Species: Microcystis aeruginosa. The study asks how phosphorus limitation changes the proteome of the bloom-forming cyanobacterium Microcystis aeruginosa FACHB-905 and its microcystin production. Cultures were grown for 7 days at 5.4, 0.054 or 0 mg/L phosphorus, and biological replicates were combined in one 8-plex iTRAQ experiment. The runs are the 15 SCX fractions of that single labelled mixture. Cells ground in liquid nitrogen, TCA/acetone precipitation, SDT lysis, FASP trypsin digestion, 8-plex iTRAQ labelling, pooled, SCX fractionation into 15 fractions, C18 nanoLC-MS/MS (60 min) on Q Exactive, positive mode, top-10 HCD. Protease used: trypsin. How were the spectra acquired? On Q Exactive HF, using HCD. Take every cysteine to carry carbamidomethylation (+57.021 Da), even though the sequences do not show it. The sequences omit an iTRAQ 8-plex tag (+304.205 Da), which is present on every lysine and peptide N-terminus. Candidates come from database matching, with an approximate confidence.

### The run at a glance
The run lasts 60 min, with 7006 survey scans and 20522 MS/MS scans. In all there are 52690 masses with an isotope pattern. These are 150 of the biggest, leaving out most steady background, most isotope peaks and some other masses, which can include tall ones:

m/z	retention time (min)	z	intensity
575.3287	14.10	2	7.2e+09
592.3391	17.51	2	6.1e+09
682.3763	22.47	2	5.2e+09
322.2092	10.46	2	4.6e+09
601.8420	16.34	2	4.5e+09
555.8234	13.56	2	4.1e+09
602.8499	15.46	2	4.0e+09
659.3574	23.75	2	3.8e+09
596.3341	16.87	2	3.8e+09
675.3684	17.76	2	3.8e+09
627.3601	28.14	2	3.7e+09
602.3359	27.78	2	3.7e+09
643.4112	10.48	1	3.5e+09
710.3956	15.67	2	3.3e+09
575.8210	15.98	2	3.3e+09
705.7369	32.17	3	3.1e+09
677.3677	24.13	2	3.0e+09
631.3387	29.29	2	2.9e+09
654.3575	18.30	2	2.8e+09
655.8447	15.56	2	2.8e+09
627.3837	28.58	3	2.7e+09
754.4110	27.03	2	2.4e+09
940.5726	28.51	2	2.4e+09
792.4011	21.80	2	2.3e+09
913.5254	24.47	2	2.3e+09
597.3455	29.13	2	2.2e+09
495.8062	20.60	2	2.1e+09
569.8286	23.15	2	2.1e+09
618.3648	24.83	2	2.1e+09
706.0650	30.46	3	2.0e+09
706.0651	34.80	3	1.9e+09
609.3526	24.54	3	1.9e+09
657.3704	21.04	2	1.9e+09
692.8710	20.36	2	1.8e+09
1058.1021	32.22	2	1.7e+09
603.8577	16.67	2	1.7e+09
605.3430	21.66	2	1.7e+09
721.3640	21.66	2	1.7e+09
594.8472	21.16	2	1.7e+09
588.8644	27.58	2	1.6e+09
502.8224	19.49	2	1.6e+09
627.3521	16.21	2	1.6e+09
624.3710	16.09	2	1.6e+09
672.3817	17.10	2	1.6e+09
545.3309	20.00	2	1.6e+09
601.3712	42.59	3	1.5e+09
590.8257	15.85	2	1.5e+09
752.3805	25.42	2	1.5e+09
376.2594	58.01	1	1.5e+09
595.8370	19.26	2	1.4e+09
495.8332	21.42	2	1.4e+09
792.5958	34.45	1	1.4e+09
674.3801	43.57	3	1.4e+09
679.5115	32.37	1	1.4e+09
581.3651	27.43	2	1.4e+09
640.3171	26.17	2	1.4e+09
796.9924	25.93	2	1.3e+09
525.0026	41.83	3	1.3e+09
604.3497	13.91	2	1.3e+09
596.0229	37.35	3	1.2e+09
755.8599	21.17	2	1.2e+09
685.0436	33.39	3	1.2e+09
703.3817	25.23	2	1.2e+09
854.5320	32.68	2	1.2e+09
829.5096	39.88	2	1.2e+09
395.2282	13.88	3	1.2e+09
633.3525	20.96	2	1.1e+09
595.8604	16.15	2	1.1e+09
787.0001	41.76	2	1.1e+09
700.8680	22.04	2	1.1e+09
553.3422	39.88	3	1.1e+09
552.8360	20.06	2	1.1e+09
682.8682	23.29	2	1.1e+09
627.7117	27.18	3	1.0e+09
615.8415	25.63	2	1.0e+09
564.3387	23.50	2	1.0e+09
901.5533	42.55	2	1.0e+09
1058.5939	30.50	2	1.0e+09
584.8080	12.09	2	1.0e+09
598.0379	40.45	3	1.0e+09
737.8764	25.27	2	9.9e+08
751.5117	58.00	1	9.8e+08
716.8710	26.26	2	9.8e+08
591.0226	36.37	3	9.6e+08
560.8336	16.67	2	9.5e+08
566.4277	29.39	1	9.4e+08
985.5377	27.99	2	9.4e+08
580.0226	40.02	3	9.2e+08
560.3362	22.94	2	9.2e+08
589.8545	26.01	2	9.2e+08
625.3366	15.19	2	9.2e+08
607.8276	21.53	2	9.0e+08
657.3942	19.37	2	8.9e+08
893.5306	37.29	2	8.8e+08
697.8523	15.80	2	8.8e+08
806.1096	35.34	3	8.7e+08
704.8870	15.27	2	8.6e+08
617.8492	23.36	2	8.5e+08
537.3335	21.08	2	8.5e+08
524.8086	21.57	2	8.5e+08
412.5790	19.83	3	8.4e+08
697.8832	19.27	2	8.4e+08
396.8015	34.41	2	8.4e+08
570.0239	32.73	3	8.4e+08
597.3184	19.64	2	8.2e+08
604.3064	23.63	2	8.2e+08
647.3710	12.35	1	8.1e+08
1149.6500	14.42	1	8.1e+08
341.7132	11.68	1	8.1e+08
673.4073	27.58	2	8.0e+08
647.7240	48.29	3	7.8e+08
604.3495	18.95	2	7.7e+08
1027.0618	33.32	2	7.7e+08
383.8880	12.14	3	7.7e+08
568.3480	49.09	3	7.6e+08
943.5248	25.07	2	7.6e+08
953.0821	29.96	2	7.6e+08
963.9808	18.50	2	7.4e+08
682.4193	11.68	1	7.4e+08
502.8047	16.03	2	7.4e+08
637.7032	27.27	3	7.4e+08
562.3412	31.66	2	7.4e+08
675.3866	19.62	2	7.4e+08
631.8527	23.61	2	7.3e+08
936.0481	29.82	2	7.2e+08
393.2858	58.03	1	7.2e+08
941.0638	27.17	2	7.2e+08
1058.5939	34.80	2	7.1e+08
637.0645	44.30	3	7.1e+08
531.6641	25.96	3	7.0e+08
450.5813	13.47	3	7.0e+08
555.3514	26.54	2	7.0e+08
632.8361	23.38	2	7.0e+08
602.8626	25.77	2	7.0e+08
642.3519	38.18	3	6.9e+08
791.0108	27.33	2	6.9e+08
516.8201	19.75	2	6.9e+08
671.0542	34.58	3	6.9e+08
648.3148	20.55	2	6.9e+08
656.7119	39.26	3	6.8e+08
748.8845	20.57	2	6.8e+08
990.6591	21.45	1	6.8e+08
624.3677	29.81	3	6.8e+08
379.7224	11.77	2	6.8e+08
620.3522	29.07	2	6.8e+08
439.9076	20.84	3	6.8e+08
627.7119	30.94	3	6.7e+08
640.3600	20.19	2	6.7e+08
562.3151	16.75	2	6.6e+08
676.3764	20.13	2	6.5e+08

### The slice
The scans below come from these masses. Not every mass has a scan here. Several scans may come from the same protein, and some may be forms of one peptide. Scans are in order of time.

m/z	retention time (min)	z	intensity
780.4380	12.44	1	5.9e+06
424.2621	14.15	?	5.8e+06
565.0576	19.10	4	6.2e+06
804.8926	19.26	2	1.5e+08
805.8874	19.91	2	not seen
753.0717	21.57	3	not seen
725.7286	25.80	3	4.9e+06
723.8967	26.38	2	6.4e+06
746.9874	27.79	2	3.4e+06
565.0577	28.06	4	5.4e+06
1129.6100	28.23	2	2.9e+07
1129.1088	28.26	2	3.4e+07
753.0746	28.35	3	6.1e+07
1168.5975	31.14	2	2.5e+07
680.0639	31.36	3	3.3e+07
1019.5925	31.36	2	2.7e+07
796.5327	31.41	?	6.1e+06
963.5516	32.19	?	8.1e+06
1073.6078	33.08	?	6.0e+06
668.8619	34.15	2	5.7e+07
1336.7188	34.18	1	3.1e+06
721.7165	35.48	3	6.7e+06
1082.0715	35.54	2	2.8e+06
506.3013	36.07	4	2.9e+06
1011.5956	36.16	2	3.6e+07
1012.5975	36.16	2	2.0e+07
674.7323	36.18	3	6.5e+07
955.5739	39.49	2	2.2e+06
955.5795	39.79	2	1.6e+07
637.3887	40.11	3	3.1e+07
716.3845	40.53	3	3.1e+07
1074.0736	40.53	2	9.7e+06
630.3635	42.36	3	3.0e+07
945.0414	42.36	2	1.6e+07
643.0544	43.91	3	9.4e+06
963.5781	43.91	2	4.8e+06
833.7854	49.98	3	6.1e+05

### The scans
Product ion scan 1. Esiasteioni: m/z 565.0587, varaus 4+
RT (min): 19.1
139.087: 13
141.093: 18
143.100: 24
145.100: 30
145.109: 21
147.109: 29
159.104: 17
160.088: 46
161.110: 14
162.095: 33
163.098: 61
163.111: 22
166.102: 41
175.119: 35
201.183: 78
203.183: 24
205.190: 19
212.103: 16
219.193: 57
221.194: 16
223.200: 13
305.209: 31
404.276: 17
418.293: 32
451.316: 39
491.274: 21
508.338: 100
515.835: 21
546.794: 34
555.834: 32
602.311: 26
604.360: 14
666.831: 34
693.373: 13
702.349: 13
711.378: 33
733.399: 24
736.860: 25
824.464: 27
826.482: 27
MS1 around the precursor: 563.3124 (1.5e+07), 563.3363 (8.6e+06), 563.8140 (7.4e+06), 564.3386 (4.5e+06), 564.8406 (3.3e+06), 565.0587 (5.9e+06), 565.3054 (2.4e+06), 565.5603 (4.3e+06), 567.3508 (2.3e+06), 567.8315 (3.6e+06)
Candidate peptides:
- GELESTATQEASAAVGK (confidence 0.90)
Peak identities:
mz,ion
305.21,intact tag
451.32,y1+
491.27,b2+
508.34,y2+
604.36,b3+
733.40,b4+

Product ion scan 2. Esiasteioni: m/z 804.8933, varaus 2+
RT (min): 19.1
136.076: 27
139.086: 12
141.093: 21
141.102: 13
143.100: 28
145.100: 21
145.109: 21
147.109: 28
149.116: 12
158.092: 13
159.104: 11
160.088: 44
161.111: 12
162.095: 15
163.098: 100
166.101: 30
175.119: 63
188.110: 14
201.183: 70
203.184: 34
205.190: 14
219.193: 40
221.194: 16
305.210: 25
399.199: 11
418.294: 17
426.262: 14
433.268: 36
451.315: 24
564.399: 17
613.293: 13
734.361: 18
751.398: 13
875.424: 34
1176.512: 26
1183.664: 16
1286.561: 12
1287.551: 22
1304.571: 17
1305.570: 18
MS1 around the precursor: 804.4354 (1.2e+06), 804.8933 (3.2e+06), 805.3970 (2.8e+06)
Candidate peptides:
- QGEDYVSSTYR (confidence 0.90)
Peak identities:
mz,ion
136.08,imm Y
158.09,y1-NH3+
175.12,y1+
305.21,intact tag
433.27,b1+
613.29,y5+
734.36,b4+
875.42,y7+
1176.51,y10+

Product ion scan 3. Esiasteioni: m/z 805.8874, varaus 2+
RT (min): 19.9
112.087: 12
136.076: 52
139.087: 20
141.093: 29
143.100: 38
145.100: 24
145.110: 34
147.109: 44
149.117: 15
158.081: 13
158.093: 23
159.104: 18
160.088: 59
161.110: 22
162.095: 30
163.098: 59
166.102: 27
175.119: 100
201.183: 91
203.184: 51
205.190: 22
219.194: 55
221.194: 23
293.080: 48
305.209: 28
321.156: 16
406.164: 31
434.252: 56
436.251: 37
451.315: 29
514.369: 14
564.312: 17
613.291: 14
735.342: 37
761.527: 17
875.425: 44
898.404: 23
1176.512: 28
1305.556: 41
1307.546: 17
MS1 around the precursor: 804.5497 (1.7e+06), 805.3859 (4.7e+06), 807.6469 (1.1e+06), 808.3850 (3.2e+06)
Candidate peptides:
- Q(deam)GEDYVSSTYR via the M+1 peak (confidence 0.70)
Peak identities:
mz,ion
112.09,imm R-NH3
136.08,imm Y
158.09,y1-NH3+
175.12,y1+
305.21,intact tag
321.16,y2-NH3+
434.25,b1+
613.29,y5+
735.34,b4+
875.43,y7+
898.40,b5+
1176.51,y10+

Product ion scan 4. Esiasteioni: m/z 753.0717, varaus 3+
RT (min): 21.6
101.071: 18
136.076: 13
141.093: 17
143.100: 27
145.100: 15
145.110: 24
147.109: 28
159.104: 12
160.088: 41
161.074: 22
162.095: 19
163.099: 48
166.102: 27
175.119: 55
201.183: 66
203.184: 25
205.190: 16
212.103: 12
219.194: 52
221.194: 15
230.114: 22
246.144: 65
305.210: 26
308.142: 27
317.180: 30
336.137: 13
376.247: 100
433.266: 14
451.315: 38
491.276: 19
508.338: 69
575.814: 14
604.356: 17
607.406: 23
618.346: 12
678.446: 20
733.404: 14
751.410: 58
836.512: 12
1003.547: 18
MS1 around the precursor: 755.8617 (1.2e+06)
The same neutral mass as scan 1, at another charge, but 2 min later. The peaks in common include scan 1's b2+, b3+, b4+, y1+ and y2+.
Candidate peptides:
- GELESTATQEASAAVGK (confidence 0.99)
Peak identities:
mz,ion
101.07,imm Q
305.21,intact tag
451.32,y1+
491.28,b2+
508.34,y2+
604.36,b3+
607.41,y3+
678.45,y4+
733.40,b4+
836.51,y6+

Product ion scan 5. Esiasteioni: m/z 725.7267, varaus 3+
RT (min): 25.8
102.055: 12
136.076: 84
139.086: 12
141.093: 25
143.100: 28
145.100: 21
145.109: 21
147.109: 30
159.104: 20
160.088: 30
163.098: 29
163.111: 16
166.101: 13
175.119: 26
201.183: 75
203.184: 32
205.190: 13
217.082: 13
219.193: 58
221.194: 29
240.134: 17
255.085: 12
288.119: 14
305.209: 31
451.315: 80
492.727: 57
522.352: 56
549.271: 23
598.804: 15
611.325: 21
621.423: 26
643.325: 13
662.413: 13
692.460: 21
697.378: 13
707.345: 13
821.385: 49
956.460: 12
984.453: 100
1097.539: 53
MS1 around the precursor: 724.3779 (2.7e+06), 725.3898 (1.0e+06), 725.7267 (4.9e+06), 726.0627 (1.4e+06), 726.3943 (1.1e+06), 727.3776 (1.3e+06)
Candidate peptides:
- TEGDNYIVASEAVAK (confidence 0.99)
Peak identities:
mz,ion
102.06,imm E
136.08,imm Y
288.12,ASE internal
305.21,intact tag
451.32,y1+
522.35,y2+
621.42,y3+
692.46,y4+
707.35,b4+
821.39,b5+
956.46,a6+
984.45,b6+
1097.54,b7+

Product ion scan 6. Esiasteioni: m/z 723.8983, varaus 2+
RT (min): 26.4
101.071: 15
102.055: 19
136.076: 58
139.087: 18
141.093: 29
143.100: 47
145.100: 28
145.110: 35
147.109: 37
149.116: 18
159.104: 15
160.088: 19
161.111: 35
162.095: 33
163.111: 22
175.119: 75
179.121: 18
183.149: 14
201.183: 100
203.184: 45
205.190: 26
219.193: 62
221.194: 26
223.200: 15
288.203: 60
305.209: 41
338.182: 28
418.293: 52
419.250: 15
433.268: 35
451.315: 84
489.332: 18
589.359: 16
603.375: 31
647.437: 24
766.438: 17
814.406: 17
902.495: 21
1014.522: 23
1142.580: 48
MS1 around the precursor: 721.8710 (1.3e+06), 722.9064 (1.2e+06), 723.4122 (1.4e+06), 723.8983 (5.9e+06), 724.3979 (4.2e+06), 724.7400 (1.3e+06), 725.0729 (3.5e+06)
Candidate peptides:
- QTVFYSEIR (confidence 0.99)
Peak identities:
mz,ion
101.07,imm Q
102.06,imm E
136.08,imm Y
175.12,y1+
288.20,y2+
305.21,intact tag
433.27,b1+
814.41,y6+
1014.52,y8+
1142.58,b7-NH3+

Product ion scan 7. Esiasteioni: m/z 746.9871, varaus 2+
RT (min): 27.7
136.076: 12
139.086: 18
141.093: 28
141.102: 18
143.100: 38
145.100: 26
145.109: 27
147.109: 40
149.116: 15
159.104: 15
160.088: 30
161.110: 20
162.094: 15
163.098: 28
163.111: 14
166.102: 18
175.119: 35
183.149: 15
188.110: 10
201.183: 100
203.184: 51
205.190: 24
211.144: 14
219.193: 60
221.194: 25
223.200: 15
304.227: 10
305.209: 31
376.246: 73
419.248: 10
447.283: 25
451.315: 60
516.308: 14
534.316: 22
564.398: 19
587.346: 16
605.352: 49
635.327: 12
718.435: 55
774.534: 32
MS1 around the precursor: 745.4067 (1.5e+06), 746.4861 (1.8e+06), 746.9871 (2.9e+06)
Candidate peptides:
- AASALPILK via the M+1 peak (confidence 0.99)
Peak identities:
mz,ion
305.21,intact tag
376.25,b1+
447.28,b2+
451.32,y1+
516.31,b3-H2O+
534.32,b3+
564.40,y2+
587.35,b4-H2O+
605.35,b4+
718.44,b5+
774.53,y4+

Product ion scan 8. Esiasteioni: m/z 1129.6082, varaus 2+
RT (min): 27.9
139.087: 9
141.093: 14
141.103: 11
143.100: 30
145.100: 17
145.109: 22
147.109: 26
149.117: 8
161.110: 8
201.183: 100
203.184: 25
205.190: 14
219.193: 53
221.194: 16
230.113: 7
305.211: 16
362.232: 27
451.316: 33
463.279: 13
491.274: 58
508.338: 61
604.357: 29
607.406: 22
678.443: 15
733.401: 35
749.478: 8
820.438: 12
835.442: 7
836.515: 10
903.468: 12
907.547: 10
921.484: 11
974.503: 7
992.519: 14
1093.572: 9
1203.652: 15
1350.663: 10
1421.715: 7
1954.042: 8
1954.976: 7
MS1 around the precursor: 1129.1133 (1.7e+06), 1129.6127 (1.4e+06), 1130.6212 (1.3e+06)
Candidate peptides:
- GELESTATQEASAAVGK via the M+1 peak (confidence 0.99)
Peak identities:
mz,ion
230.11,TQ internal
305.21,intact tag
362.23,b1+
451.32,y1+
463.28,a2+
491.27,b2+
508.34,y2+
604.36,b3+
607.41,y3+
678.44,y4+
733.40,b4+
749.48,y5+
820.44,b5+
836.52,y6+
903.47,b6-H2O+
907.55,y7+
921.48,b6+
974.50,b7-H2O+
992.52,b7+
1093.57,b8+
1350.66,b10+
1421.72,b11+

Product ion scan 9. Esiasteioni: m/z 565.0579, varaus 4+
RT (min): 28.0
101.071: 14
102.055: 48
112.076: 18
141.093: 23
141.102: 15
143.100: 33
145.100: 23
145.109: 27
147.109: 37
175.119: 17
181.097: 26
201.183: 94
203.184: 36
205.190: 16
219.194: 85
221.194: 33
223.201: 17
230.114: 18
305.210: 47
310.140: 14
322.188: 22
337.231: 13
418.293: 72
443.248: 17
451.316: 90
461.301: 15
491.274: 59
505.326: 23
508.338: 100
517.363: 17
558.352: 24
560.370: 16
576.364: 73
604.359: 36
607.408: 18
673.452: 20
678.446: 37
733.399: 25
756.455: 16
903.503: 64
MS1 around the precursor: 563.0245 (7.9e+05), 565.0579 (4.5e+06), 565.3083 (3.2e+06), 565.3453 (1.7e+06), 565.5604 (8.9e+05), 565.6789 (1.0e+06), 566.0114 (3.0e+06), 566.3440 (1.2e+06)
The same precursor as scan 1, but 9 min later. Shared peaks include scan 1's b2+, b3+, b4+, y1+ and y2+.
Candidate peptides:
- GELESTATQEASAAVGK (confidence 0.90)
Peak identities:
mz,ion
101.07,imm Q
102.06,imm E
230.11,ASA internal
305.21,intact tag
451.32,y1+
491.27,b2+
508.34,y2+
576.36,a3+
604.36,b3+
607.41,y3+
678.45,y4+
733.40,b4+

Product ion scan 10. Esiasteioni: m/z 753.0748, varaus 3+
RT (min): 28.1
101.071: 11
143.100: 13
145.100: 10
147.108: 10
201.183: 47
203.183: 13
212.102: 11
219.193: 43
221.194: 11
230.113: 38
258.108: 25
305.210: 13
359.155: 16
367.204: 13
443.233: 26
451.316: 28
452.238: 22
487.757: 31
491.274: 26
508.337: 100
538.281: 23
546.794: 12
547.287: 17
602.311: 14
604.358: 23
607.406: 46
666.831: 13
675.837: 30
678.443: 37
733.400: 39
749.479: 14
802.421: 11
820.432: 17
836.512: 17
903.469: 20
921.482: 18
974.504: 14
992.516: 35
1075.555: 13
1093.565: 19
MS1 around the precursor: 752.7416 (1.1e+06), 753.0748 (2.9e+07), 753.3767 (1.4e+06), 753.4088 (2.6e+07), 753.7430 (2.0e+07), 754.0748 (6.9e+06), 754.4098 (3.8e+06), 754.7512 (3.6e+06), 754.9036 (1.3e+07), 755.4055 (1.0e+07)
The same neutral mass as scan 9, at another charge and at about the same time. Recurring here: scan 9's b2+, b3+, b4+, y1+, y2+, y3+ and y4+.
Candidate peptides:
- GELESTATQEASAAVGK (confidence 0.99)
Peak identities:
mz,ion
101.07,imm Q
212.10,TQ-H2O internal
230.11,TQ internal
258.11,QE internal
305.21,intact tag
359.16,TQE internal
451.32,y1+
491.27,b2+
508.34,y2+
604.36,b3+
607.41,y3+
678.44,y4+
733.40,b4+
749.48,y5+
802.42,b5-H2O+
820.43,b5+
836.51,y6+
903.47,b6-H2O+
921.48,b6+
974.50,b7-H2O+
992.52,b7+
1075.56,b8-H2O+
1093.57,b8+

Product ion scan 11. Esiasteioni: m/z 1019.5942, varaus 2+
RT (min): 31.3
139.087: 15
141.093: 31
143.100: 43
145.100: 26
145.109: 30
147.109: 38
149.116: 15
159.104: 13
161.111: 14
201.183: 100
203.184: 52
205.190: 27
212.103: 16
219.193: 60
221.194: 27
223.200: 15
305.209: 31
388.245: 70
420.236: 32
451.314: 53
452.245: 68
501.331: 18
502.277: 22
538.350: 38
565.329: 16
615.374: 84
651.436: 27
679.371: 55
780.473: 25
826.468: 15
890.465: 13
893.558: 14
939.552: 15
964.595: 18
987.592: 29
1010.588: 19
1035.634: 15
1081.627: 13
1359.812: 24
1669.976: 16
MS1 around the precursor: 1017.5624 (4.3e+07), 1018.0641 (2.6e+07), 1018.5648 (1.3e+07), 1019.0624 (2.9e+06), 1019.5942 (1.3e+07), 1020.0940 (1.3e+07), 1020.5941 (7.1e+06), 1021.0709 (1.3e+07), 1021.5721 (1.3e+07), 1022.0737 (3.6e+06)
Candidate peptides:
- M(ox)LNPNLAAIELSK (confidence 0.99)
Peak identities:
mz,ion
305.21,intact tag
451.31,y1+
452.25,b1+
501.33,b2-CH4SO+
538.35,y2+
565.33,b2+
615.37,b3-CH4SO+
651.44,y3+
679.37,b3+
780.47,y4+
826.47,b5-CH4SO+
890.47,b5+
893.56,y5+
939.55,b6-CH4SO+
964.60,y6+
987.59,precursor-CH4SO++
1010.59,precursor-H2O++
1035.63,y7+
1081.63,b8-CH4SO+
1359.81,y10+

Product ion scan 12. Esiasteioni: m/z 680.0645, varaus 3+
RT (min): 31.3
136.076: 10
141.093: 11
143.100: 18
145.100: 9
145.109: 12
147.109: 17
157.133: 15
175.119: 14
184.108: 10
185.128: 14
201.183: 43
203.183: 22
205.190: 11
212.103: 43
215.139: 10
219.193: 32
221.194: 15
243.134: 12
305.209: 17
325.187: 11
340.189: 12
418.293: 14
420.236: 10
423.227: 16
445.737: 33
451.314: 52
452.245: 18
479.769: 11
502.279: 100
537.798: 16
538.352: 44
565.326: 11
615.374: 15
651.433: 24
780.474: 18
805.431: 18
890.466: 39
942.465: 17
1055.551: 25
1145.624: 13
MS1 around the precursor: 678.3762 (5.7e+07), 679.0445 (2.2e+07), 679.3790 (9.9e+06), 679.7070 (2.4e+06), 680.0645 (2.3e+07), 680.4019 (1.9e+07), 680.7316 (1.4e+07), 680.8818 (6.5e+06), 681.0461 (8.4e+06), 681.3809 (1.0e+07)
Same neutral mass as scan 11, at another charge and at about the same time. The peaks in common include that scan's b1+, b2+, b5+, y1+, y2+, y3+ and y4+.
Candidate peptides:
- M(ox)LNPNLAAIELSK (confidence 0.99)
Peak identities:
mz,ion
305.21,intact tag
325.19,LNP internal
451.31,y1+
452.25,b1+
538.35,y2+
565.33,b2+
615.37,b3-CH4SO+
651.43,y3+
780.47,y4+
890.47,b5+
1145.62,b8+

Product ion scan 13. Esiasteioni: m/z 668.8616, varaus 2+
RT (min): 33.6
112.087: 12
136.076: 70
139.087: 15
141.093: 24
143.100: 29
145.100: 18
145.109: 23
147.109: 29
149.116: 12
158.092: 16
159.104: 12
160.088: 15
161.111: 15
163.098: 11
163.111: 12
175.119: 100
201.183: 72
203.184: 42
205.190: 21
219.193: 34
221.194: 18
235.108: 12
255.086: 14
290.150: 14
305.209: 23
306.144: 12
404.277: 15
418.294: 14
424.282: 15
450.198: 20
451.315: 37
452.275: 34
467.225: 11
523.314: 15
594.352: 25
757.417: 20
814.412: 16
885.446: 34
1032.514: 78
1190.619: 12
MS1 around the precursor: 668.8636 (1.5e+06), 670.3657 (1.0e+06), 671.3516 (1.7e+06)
Candidate peptides:
- FAAYLYER (confidence 0.99)
Peak identities:
mz,ion
112.09,imm R-NH3
136.08,imm Y
158.09,y1-NH3+
175.12,y1+
306.14,AAY internal
424.28,a1+
450.20,y3-NH3+
452.28,b1+
467.23,y3+
523.31,b2+
594.35,b3+
757.42,b4+
814.41,y6+
885.45,y7+

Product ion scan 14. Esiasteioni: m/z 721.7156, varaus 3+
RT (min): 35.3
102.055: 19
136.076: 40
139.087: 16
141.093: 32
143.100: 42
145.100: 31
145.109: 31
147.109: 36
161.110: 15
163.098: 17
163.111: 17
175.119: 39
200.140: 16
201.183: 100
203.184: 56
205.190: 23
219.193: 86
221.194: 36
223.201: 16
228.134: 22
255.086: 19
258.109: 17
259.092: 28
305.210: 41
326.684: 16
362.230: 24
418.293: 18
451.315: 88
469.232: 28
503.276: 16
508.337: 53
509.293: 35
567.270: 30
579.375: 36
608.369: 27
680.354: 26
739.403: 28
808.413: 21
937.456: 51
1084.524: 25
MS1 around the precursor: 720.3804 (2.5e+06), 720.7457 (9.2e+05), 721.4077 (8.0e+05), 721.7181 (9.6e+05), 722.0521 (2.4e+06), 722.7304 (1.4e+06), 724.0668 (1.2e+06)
Candidate peptides:
- M(ox)DIQEFINLCAGK (confidence 0.99)
Peak identities:
mz,ion
102.06,imm E
305.21,intact tag
451.32,y1+
503.28,b2-CH4SO+
508.34,y2+
567.27,b2+
579.38,y3+
680.35,b3+
739.40,y4+
808.41,b4+
937.46,b5+
1084.52,b6+

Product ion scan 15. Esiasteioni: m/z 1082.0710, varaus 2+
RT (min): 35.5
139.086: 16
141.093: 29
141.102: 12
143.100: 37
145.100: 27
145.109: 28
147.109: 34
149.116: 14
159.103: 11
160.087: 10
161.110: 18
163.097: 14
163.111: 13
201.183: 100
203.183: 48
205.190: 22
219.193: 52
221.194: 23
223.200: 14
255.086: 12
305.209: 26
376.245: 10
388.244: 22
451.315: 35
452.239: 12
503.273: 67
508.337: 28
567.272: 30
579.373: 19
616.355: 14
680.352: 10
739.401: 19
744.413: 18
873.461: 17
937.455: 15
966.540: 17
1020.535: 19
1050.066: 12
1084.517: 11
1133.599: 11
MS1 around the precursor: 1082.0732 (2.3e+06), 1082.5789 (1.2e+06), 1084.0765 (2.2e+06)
The same neutral mass as scan 14, at another charge and at about the same time. Recurring here: that scan's b2+, b3+, b5+, b6+, y1+, y2+, y3+ and y4+.
Candidate peptides:
- M(ox)DIQEFINLCAGK (confidence 0.99)
Peak identities:
mz,ion
305.21,intact tag
451.32,y1+
503.27,b2-CH4SO+
508.34,y2+
567.27,b2+
579.37,y3+
616.36,b3-CH4SO+
680.35,b3+
739.40,y4+
744.41,b4-CH4SO+
873.46,b5-CH4SO+
937.46,b5+
1050.07,precursor-CH4SO++
1084.52,b6+

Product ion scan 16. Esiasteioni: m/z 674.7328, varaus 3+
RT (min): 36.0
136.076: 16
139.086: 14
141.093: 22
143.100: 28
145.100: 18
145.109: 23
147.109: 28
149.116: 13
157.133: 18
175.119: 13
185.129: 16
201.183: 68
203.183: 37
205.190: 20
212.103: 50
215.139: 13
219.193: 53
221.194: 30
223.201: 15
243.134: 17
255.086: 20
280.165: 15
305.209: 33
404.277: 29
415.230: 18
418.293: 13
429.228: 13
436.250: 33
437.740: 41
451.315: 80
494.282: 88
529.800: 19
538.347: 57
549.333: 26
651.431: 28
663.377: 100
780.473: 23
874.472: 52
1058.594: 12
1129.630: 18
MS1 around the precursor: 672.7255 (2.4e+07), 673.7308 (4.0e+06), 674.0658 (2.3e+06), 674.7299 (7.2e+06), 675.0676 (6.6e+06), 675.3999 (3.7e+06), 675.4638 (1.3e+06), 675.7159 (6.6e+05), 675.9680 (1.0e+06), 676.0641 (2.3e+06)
Compared with scan 12, this peptide measures about 16.00 Da lighter. The peaks in common include scan 12's y1+, y2+, y3+ and y4+. Shifted by that mass: that scan's b1+ to 436.25, b2+ to 549.33, b5+ to 874.47, b8+ to 1129.63.
Candidate peptides:
- MLNPNLAAIELSK (confidence 0.99)
Peak identities:
mz,ion
305.21,intact tag
436.25,b1+
451.32,y1+
538.35,y2+
549.33,b2+
651.43,y3+
663.38,b3+
780.47,y4+
874.47,b5+
1058.59,b7+
1129.63,b8+

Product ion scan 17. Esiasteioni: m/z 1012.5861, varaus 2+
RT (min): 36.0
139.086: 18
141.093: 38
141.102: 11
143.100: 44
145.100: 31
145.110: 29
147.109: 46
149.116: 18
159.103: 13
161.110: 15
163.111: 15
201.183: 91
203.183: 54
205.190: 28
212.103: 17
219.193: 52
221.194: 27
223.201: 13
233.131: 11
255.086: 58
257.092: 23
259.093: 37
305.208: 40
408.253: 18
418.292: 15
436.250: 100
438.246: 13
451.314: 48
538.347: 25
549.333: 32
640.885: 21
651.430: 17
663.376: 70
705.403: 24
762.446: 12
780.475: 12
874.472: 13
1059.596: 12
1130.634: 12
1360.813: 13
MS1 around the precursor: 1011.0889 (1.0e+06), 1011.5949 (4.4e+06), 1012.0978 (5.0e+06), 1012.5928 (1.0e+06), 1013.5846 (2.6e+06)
Candidate peptides:
- MLNPNLAAIELSK via the M+2 peak (confidence 0.45)
- MLNPN(deam)LAAIELSK via the M+1 peak (confidence 0.45)
A deamidated peptide is hard to tell from a heavier isotope of the unmodified one.
Peak identities (best match):
mz,ion
305.21,intact tag
408.25,a1+
436.25,b1+
451.31,y1+
538.35,y2+
549.33,b2+
651.43,y3+
663.38,b3+
780.48,y4+
874.47,b5+

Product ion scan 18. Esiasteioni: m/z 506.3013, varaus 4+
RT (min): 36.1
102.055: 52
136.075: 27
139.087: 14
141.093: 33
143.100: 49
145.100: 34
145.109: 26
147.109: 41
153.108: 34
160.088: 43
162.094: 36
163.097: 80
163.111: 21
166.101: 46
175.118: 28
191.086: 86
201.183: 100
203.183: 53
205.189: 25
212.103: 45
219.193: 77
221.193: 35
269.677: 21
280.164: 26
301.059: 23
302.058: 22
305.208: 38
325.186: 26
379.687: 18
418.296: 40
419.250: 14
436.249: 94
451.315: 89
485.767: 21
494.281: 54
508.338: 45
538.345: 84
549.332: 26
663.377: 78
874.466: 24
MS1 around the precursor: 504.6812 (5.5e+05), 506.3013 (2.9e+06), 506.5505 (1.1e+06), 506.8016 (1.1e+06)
The same neutral mass as scan 16, in a different charge state and at about the same time. Shared peaks include that scan's b1+, b2+, b3+, b5+, y1+ and y2+.
Candidate peptides:
- MLNPNLAAIELSK (confidence 0.99)
Peak identities:
mz,ion
102.06,imm E
269.68,y2++
305.21,intact tag
325.19,LNP internal
436.25,b1+
451.32,y1+
538.35,y2+
549.33,b2+
663.38,b3+
874.47,b5+

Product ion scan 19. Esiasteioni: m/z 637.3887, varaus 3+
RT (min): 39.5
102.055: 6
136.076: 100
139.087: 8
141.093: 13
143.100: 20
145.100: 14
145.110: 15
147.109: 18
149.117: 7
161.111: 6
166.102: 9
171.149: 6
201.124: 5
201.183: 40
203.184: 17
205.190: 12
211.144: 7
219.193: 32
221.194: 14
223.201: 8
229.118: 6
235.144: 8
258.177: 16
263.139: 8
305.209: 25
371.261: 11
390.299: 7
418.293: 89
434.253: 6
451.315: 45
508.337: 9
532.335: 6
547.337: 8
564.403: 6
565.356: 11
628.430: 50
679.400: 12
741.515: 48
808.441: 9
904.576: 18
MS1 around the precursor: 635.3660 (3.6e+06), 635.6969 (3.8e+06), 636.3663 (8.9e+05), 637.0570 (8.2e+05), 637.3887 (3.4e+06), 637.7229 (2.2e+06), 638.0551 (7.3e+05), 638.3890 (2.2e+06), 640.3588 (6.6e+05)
Candidate peptides:
- LPIIYVVENNK (confidence 0.99)
Peak identities:
mz,ion
102.06,imm E
136.08,imm Y
201.12,VE-CO internal
211.14,PI internal
229.12,VE internal
235.14,YV-CO internal
263.14,YV internal
305.21,intact tag
390.30,a1+
418.29,b1+
451.32,y1+
565.36,y2+
628.43,b3+
679.40,y3+
741.52,b4+
808.44,y4+
904.58,b5+

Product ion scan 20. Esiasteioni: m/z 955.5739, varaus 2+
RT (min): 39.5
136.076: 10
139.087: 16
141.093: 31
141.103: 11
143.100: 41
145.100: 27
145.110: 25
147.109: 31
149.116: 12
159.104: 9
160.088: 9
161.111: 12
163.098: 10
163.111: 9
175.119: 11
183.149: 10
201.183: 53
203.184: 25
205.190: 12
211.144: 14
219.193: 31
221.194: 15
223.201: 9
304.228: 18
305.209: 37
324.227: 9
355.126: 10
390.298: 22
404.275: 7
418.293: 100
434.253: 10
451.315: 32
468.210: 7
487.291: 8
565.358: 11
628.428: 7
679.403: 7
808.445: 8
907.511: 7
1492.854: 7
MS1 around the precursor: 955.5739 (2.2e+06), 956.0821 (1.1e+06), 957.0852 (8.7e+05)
The same neutral mass as scan 19, in a different charge state and at about the same time. Recurring here: scan 19's b1+, b3+, y1+, y2+, y3+ and y4+.
Candidate peptides:
- LPIIYVVENNK (confidence 0.90)
Peak identities:
mz,ion
136.08,imm Y
305.21,intact tag
324.23,PII internal
390.30,a1+
418.29,b1+
451.32,y1+
487.29,PIIY internal
565.36,y2+
628.43,b3+
679.40,y3+
808.45,y4+
907.51,y5+
1492.85,y10+

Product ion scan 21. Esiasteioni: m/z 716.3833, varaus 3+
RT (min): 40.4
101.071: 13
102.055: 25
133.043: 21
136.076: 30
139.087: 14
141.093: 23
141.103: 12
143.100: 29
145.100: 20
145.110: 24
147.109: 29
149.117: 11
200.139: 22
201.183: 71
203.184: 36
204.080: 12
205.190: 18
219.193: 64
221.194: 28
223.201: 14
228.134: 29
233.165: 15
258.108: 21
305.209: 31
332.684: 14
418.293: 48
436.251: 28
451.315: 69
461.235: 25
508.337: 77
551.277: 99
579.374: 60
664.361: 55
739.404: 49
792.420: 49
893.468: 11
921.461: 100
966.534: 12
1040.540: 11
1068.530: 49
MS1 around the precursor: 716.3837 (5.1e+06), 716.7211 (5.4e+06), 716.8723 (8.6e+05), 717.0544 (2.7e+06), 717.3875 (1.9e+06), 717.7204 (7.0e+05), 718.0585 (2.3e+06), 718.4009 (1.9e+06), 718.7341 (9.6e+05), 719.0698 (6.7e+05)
Relative to scan 14, the neutral mass is about 16.00 Da lighter. Recurring here: that scan's y1+, y2+, y3+ and y4+. Shifted by that mass: that scan's b2+ to 551.28, b3+ to 664.36, b4+ to 792.42, b5+ to 921.46, b6+ to 1068.53.
Candidate peptides:
- MDIQEFINLCAGK (confidence 0.99)
Peak identities:
mz,ion
101.07,imm Q
102.06,imm E
133.04,imm C(cam)
200.14,IN-CO internal
228.13,IN internal
258.11,QE internal
305.21,intact tag
436.25,b1+
451.32,y1+
508.34,y2+
551.28,b2+
579.37,y3+
664.36,b3+
739.40,y4+
792.42,b4+
893.47,a5+
921.46,b5+
966.53,y6+
1040.54,a6+
1068.53,b6+

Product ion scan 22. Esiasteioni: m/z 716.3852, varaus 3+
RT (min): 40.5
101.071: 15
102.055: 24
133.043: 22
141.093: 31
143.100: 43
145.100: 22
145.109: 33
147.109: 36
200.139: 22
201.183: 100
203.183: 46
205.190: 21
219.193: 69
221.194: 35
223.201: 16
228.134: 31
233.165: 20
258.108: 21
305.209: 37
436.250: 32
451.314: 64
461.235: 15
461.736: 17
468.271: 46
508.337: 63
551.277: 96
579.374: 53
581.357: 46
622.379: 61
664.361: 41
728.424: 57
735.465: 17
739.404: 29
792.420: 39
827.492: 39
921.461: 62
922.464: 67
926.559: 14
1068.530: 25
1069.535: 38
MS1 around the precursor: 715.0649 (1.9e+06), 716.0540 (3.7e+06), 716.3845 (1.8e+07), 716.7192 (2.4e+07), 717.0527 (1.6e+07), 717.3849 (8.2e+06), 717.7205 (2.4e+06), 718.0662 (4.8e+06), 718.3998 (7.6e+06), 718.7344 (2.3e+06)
The same precursor as scan 21 and at about the same time. Shared peaks include that scan's b3+, b4+, b5+, b6+, y1+, y2+, y3+ and y4+.
Candidate peptides:
- MDIQEFINLCAGK (confidence 0.99)
Peak identities:
mz,ion
101.07,imm Q
102.06,imm E
133.04,imm C(cam)
305.21,intact tag
436.25,b1+
451.31,y1+
508.34,y2+
551.28,b2+
579.37,y3+
664.36,b3+
739.40,y4+
792.42,b4+
921.46,b5+
922.46,b5+ isotope
1068.53,b6+

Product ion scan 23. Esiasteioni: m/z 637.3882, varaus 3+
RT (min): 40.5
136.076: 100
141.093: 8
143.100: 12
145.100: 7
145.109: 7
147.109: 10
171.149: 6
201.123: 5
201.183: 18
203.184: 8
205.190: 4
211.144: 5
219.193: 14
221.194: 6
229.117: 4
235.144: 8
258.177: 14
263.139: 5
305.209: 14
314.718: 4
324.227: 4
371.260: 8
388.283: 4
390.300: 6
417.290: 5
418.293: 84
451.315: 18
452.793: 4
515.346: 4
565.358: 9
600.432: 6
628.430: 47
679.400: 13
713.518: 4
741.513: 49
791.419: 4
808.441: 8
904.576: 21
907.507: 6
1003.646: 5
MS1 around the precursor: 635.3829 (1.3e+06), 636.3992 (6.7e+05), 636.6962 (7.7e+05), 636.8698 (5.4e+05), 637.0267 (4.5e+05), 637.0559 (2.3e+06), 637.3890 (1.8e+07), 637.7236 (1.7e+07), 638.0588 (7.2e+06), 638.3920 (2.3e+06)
Same precursor as scan 19. Shared peaks include scan 19's b1+, b3+, b4+, b5+, y1+, y2+, y3+ and y4+.
Candidate peptides:
- LPIIYVVENNK (confidence 0.99)
Peak identities:
mz,ion
136.08,imm Y
201.12,VE-CO internal
211.14,PI internal
229.12,VE internal
235.14,YV-CO internal
263.14,YV internal
305.21,intact tag
324.23,PII internal
390.30,a1+
418.29,b1+
451.32,y1+
515.35,b2+
565.36,y2+
600.43,a3+
628.43,b3+
679.40,y3+
713.52,a4+
741.51,b4+
791.42,y4-NH3+
808.44,y4+
904.58,b5+
907.51,y5+
1003.65,b6+

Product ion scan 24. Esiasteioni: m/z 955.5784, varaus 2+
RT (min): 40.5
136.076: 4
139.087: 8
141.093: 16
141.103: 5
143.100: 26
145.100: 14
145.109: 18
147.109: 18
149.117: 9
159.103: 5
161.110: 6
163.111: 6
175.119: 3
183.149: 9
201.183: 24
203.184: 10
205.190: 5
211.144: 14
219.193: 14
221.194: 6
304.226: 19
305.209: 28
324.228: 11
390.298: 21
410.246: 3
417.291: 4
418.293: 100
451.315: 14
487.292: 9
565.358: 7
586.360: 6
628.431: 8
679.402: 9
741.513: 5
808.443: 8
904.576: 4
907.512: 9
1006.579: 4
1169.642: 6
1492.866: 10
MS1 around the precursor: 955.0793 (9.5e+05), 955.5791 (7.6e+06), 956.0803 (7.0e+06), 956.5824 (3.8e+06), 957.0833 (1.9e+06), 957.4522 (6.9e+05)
The same neutral mass as scan 23, at another charge and at about the same time. Recurring here: scan 23's b3+, b4+, b5+, y1+, y2+, y3+, y4+ and y5+.
Candidate peptides:
- LPIIYVVENNK (confidence 0.99)
Peak identities:
mz,ion
136.08,imm Y
183.15,PI-CO internal
211.14,PI internal
305.21,intact tag
324.23,PII internal
390.30,a1+
418.29,b1+
451.32,y1+
487.29,PIIY internal
565.36,y2+
586.36,PIIYV internal
628.43,b3+
679.40,y3+
741.51,b4+
808.44,y4+
904.58,b5+
907.51,y5+
1006.58,y6+
1169.64,y7+
1492.87,y10+

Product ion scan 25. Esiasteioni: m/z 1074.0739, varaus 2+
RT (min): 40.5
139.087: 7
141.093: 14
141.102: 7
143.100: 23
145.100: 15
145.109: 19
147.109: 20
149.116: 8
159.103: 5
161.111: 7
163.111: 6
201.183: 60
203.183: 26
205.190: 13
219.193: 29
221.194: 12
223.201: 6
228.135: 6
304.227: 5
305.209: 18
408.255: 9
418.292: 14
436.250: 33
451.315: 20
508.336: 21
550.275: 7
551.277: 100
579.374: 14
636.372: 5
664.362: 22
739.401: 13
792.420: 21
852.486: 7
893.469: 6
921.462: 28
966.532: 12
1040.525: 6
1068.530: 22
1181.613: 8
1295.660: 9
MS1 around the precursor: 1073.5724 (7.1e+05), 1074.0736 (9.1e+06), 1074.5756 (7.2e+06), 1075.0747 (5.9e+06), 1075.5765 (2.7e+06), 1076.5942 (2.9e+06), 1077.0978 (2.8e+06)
Same neutral mass as scan 22, at another charge and at about the same time. Recurring here: scan 22's b3+, b4+, b5+, b6+, y1+, y2+, y3+ and y4+.
Candidate peptides:
- MDIQEFINLCAGK (confidence 0.99)
Peak identities:
mz,ion
228.14,IN internal
305.21,intact tag
408.26,a1+
436.25,b1+
451.32,y1+
508.34,y2+
551.28,b2+
579.37,y3+
636.37,a3+
664.36,b3+
739.40,y4+
792.42,b4+
852.49,y5+
893.47,a5+
921.46,b5+
966.53,y6+
1068.53,b6+
1181.61,b7+
1295.66,b8+

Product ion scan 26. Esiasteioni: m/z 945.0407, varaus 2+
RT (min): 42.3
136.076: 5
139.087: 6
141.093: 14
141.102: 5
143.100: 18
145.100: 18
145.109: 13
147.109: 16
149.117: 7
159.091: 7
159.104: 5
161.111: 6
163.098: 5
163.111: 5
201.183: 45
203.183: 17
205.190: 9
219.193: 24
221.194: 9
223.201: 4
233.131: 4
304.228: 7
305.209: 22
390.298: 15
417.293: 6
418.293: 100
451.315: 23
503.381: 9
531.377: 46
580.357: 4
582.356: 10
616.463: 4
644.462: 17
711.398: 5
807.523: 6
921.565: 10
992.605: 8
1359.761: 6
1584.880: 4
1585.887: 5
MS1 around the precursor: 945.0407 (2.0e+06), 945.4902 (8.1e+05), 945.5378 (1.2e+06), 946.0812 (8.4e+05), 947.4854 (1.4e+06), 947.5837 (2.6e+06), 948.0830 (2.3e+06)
Candidate peptides:
- LLLYNAWEMK (confidence 0.99)
Peak identities:
mz,ion
136.08,imm Y
159.09,imm W
305.21,intact tag
390.30,a1+
418.29,b1+
451.32,y1+
503.38,a2+
531.38,b2+
582.36,y2+
616.46,a3+
644.46,b3+
711.40,y3+
807.52,b4+
921.57,b5+
992.61,b6+

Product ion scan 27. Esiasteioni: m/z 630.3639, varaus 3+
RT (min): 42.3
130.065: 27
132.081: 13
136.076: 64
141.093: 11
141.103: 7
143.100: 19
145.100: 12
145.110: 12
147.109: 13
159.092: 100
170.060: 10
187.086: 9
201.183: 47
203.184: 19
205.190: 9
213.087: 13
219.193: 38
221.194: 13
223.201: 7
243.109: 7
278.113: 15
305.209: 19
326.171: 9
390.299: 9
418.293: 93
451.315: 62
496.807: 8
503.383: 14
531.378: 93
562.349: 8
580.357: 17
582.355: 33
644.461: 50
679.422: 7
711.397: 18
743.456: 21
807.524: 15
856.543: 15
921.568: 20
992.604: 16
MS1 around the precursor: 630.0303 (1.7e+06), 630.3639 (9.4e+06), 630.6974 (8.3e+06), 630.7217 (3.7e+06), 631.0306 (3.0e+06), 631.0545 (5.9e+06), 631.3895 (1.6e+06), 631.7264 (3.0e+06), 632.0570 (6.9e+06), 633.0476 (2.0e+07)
The same neutral mass as scan 26, in a different charge state and at about the same time. The peaks in common include that scan's b2+, b3+, b4+, b5+, b6+, y1+, y2+ and y3+.
Candidate peptides:
- LLLYNAWEMK (confidence 0.99)
Peak identities:
mz,ion
136.08,imm Y
159.09,imm W
278.11,YN internal
305.21,intact tag
390.30,a1+
418.29,b1+
451.32,y1+
503.38,a2+
531.38,b2+
582.36,y2+
644.46,b3+
711.40,y3+
807.52,b4+
921.57,b5+
992.60,b6+

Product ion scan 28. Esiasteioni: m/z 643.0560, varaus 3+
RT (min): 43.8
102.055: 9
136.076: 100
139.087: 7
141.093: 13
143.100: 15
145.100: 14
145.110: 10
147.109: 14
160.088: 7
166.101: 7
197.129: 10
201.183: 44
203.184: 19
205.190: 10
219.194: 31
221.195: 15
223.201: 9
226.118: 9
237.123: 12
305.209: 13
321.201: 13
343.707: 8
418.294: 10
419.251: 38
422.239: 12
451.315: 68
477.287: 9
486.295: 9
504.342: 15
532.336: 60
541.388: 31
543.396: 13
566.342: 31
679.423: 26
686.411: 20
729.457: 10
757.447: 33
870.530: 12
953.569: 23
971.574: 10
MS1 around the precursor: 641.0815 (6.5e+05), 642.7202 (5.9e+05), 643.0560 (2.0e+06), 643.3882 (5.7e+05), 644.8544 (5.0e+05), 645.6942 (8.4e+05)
Candidate peptides:
- NLPGAITYLLDK via the M+1 peak (confidence 0.99)
Peak identities:
mz,ion
136.08,imm Y
226.12,PGA internal
305.21,intact tag
419.25,b1+
451.32,y1+
504.34,a2+
532.34,b2+
566.34,y2+
679.42,y3+
686.41,b4+
757.45,b5+
870.53,b6+
953.57,b7-H2O+
971.57,b7+

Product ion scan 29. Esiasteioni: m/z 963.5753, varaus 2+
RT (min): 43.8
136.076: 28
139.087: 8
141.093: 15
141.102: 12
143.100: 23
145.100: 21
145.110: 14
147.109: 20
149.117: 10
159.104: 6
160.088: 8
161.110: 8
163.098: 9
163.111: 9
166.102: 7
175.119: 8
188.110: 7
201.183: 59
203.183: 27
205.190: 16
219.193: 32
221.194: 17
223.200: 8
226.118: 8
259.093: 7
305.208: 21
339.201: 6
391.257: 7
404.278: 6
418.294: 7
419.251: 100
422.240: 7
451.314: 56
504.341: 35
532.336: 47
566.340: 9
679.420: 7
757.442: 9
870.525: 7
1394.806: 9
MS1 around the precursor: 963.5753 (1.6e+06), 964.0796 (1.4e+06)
Candidate peptides:
- NLPGAITYLLDK (confidence 0.99)
Peak identities:
mz,ion
136.08,imm Y
226.12,PGA internal
305.21,intact tag
339.20,LPGA internal
391.26,a1+
419.25,b1+
451.31,y1+
504.34,a2+
532.34,b2+
566.34,y2+
679.42,y3+
757.44,b5+
870.53,b6+
1394.81,y10+

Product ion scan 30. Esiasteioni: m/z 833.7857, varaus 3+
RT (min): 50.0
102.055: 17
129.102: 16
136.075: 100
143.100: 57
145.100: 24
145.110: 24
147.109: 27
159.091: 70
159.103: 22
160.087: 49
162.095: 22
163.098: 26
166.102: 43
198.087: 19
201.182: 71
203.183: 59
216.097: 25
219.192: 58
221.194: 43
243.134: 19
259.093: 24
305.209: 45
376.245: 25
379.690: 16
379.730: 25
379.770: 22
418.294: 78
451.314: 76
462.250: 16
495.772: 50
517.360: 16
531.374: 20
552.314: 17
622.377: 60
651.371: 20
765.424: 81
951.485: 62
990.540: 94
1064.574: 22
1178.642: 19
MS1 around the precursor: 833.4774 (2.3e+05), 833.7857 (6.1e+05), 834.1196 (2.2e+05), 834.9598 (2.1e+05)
Candidate peptides:
- AFQNWINTIEENIGNK (confidence 0.99)
Peak identities:
mz,ion
102.06,imm E
159.09,imm W
305.21,intact tag
376.25,b1+
451.31,y1+
622.38,y3+
651.37,b3+
951.49,b5+
1064.57,b6+

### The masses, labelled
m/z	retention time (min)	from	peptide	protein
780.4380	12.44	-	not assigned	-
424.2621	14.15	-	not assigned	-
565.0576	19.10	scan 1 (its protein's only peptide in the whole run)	GELESTATQEASAAVGK	rplR (rests on one peptide)
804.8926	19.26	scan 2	QGEDYVSSTYR	pdhA
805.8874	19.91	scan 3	Q(deam)GEDYVSSTYR via the M+1 peak (uncertain)	pdhA, if the peptide is right
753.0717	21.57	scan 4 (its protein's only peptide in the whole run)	GELESTATQEASAAVGK	rplR (rests on one peptide)
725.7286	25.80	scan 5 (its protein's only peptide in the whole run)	TEGDNYIVASEAVAK	SnoaL-like domain-containing protein (B0JQ98) (rests on one peptide)
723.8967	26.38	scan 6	QTVFYSEIR	cpcS
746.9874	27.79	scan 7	AASALPILK via the M+1 peak	Regulatory protein CII (B0JWL7)
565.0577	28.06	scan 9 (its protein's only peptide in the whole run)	GELESTATQEASAAVGK	rplR (rests on one peptide)
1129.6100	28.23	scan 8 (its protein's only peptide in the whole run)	GELESTATQEASAAVGK via the M+1 peak	rplR (rests on one peptide)
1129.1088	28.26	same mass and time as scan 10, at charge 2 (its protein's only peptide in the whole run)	GELESTATQEASAAVGK	rplR (rests on one peptide)
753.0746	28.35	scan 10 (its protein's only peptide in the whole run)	GELESTATQEASAAVGK	rplR (rests on one peptide)
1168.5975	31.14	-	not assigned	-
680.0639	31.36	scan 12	M(ox)LNPNLAAIELSK	moeB
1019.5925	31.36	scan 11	M(ox)LNPNLAAIELSK	moeB
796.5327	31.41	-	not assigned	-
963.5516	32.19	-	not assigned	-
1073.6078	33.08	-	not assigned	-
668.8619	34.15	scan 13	FAAYLYER	pdhA
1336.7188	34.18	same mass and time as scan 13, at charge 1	FAAYLYER	pdhA
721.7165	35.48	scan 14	M(ox)DIQEFINLCAGK	cpcS
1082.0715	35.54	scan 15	M(ox)DIQEFINLCAGK	cpcS
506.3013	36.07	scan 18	MLNPNLAAIELSK	moeB
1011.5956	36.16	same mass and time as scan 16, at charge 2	MLNPNLAAIELSK	moeB
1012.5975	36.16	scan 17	MLNPNLAAIELSK via the M+2 peak (uncertain)	moeB
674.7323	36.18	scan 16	MLNPNLAAIELSK	moeB
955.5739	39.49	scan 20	LPIIYVVENNK	pdhA
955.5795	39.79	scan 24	LPIIYVVENNK	pdhA
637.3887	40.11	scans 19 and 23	LPIIYVVENNK	pdhA
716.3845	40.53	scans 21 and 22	MDIQEFINLCAGK	cpcS
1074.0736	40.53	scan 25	MDIQEFINLCAGK	cpcS
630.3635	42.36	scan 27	LLLYNAWEMK	moeB
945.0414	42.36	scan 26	LLLYNAWEMK	moeB
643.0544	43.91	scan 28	NLPGAITYLLDK via the M+1 peak	Regulatory protein CII (B0JWL7)
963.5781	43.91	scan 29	NLPGAITYLLDK	Regulatory protein CII (B0JWL7)
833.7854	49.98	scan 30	AFQNWINTIEENIGNK	Regulatory protein CII (B0JWL7)

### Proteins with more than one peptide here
- Scans 2, 13, 19, 20, 23 and 24: 3 peptides of Pyruvate dehydrogenase E1 component subunit alpha (pdhA, B0JTH0). These scans cover residues 71-81, 187-197 and 291-298 of its 344 residues. Scan 3 may belong here too.
- Scans 6, 14, 15, 21, 22 and 25: 2 peptides of Chromophore lyase CpcS/CpeS (cpcS, B0JHT9). These scans cover residues 1-13 and 157-165 of its 170 residues.
- Scans 7, 28, 29 and 30: 3 peptides of Regulatory protein CII (MAE_18750, B0JWL7). These scans cover residues 131-142, 204-212 and 243-258 of its 354 residues.
- Scans 11, 12, 16, 17, 18, 26 and 27: 2 peptides of Molybdopterin biosynthesis protein (moeB, B0JLR4). These scans cover residues 1-13 and 231-240 of its 390 residues.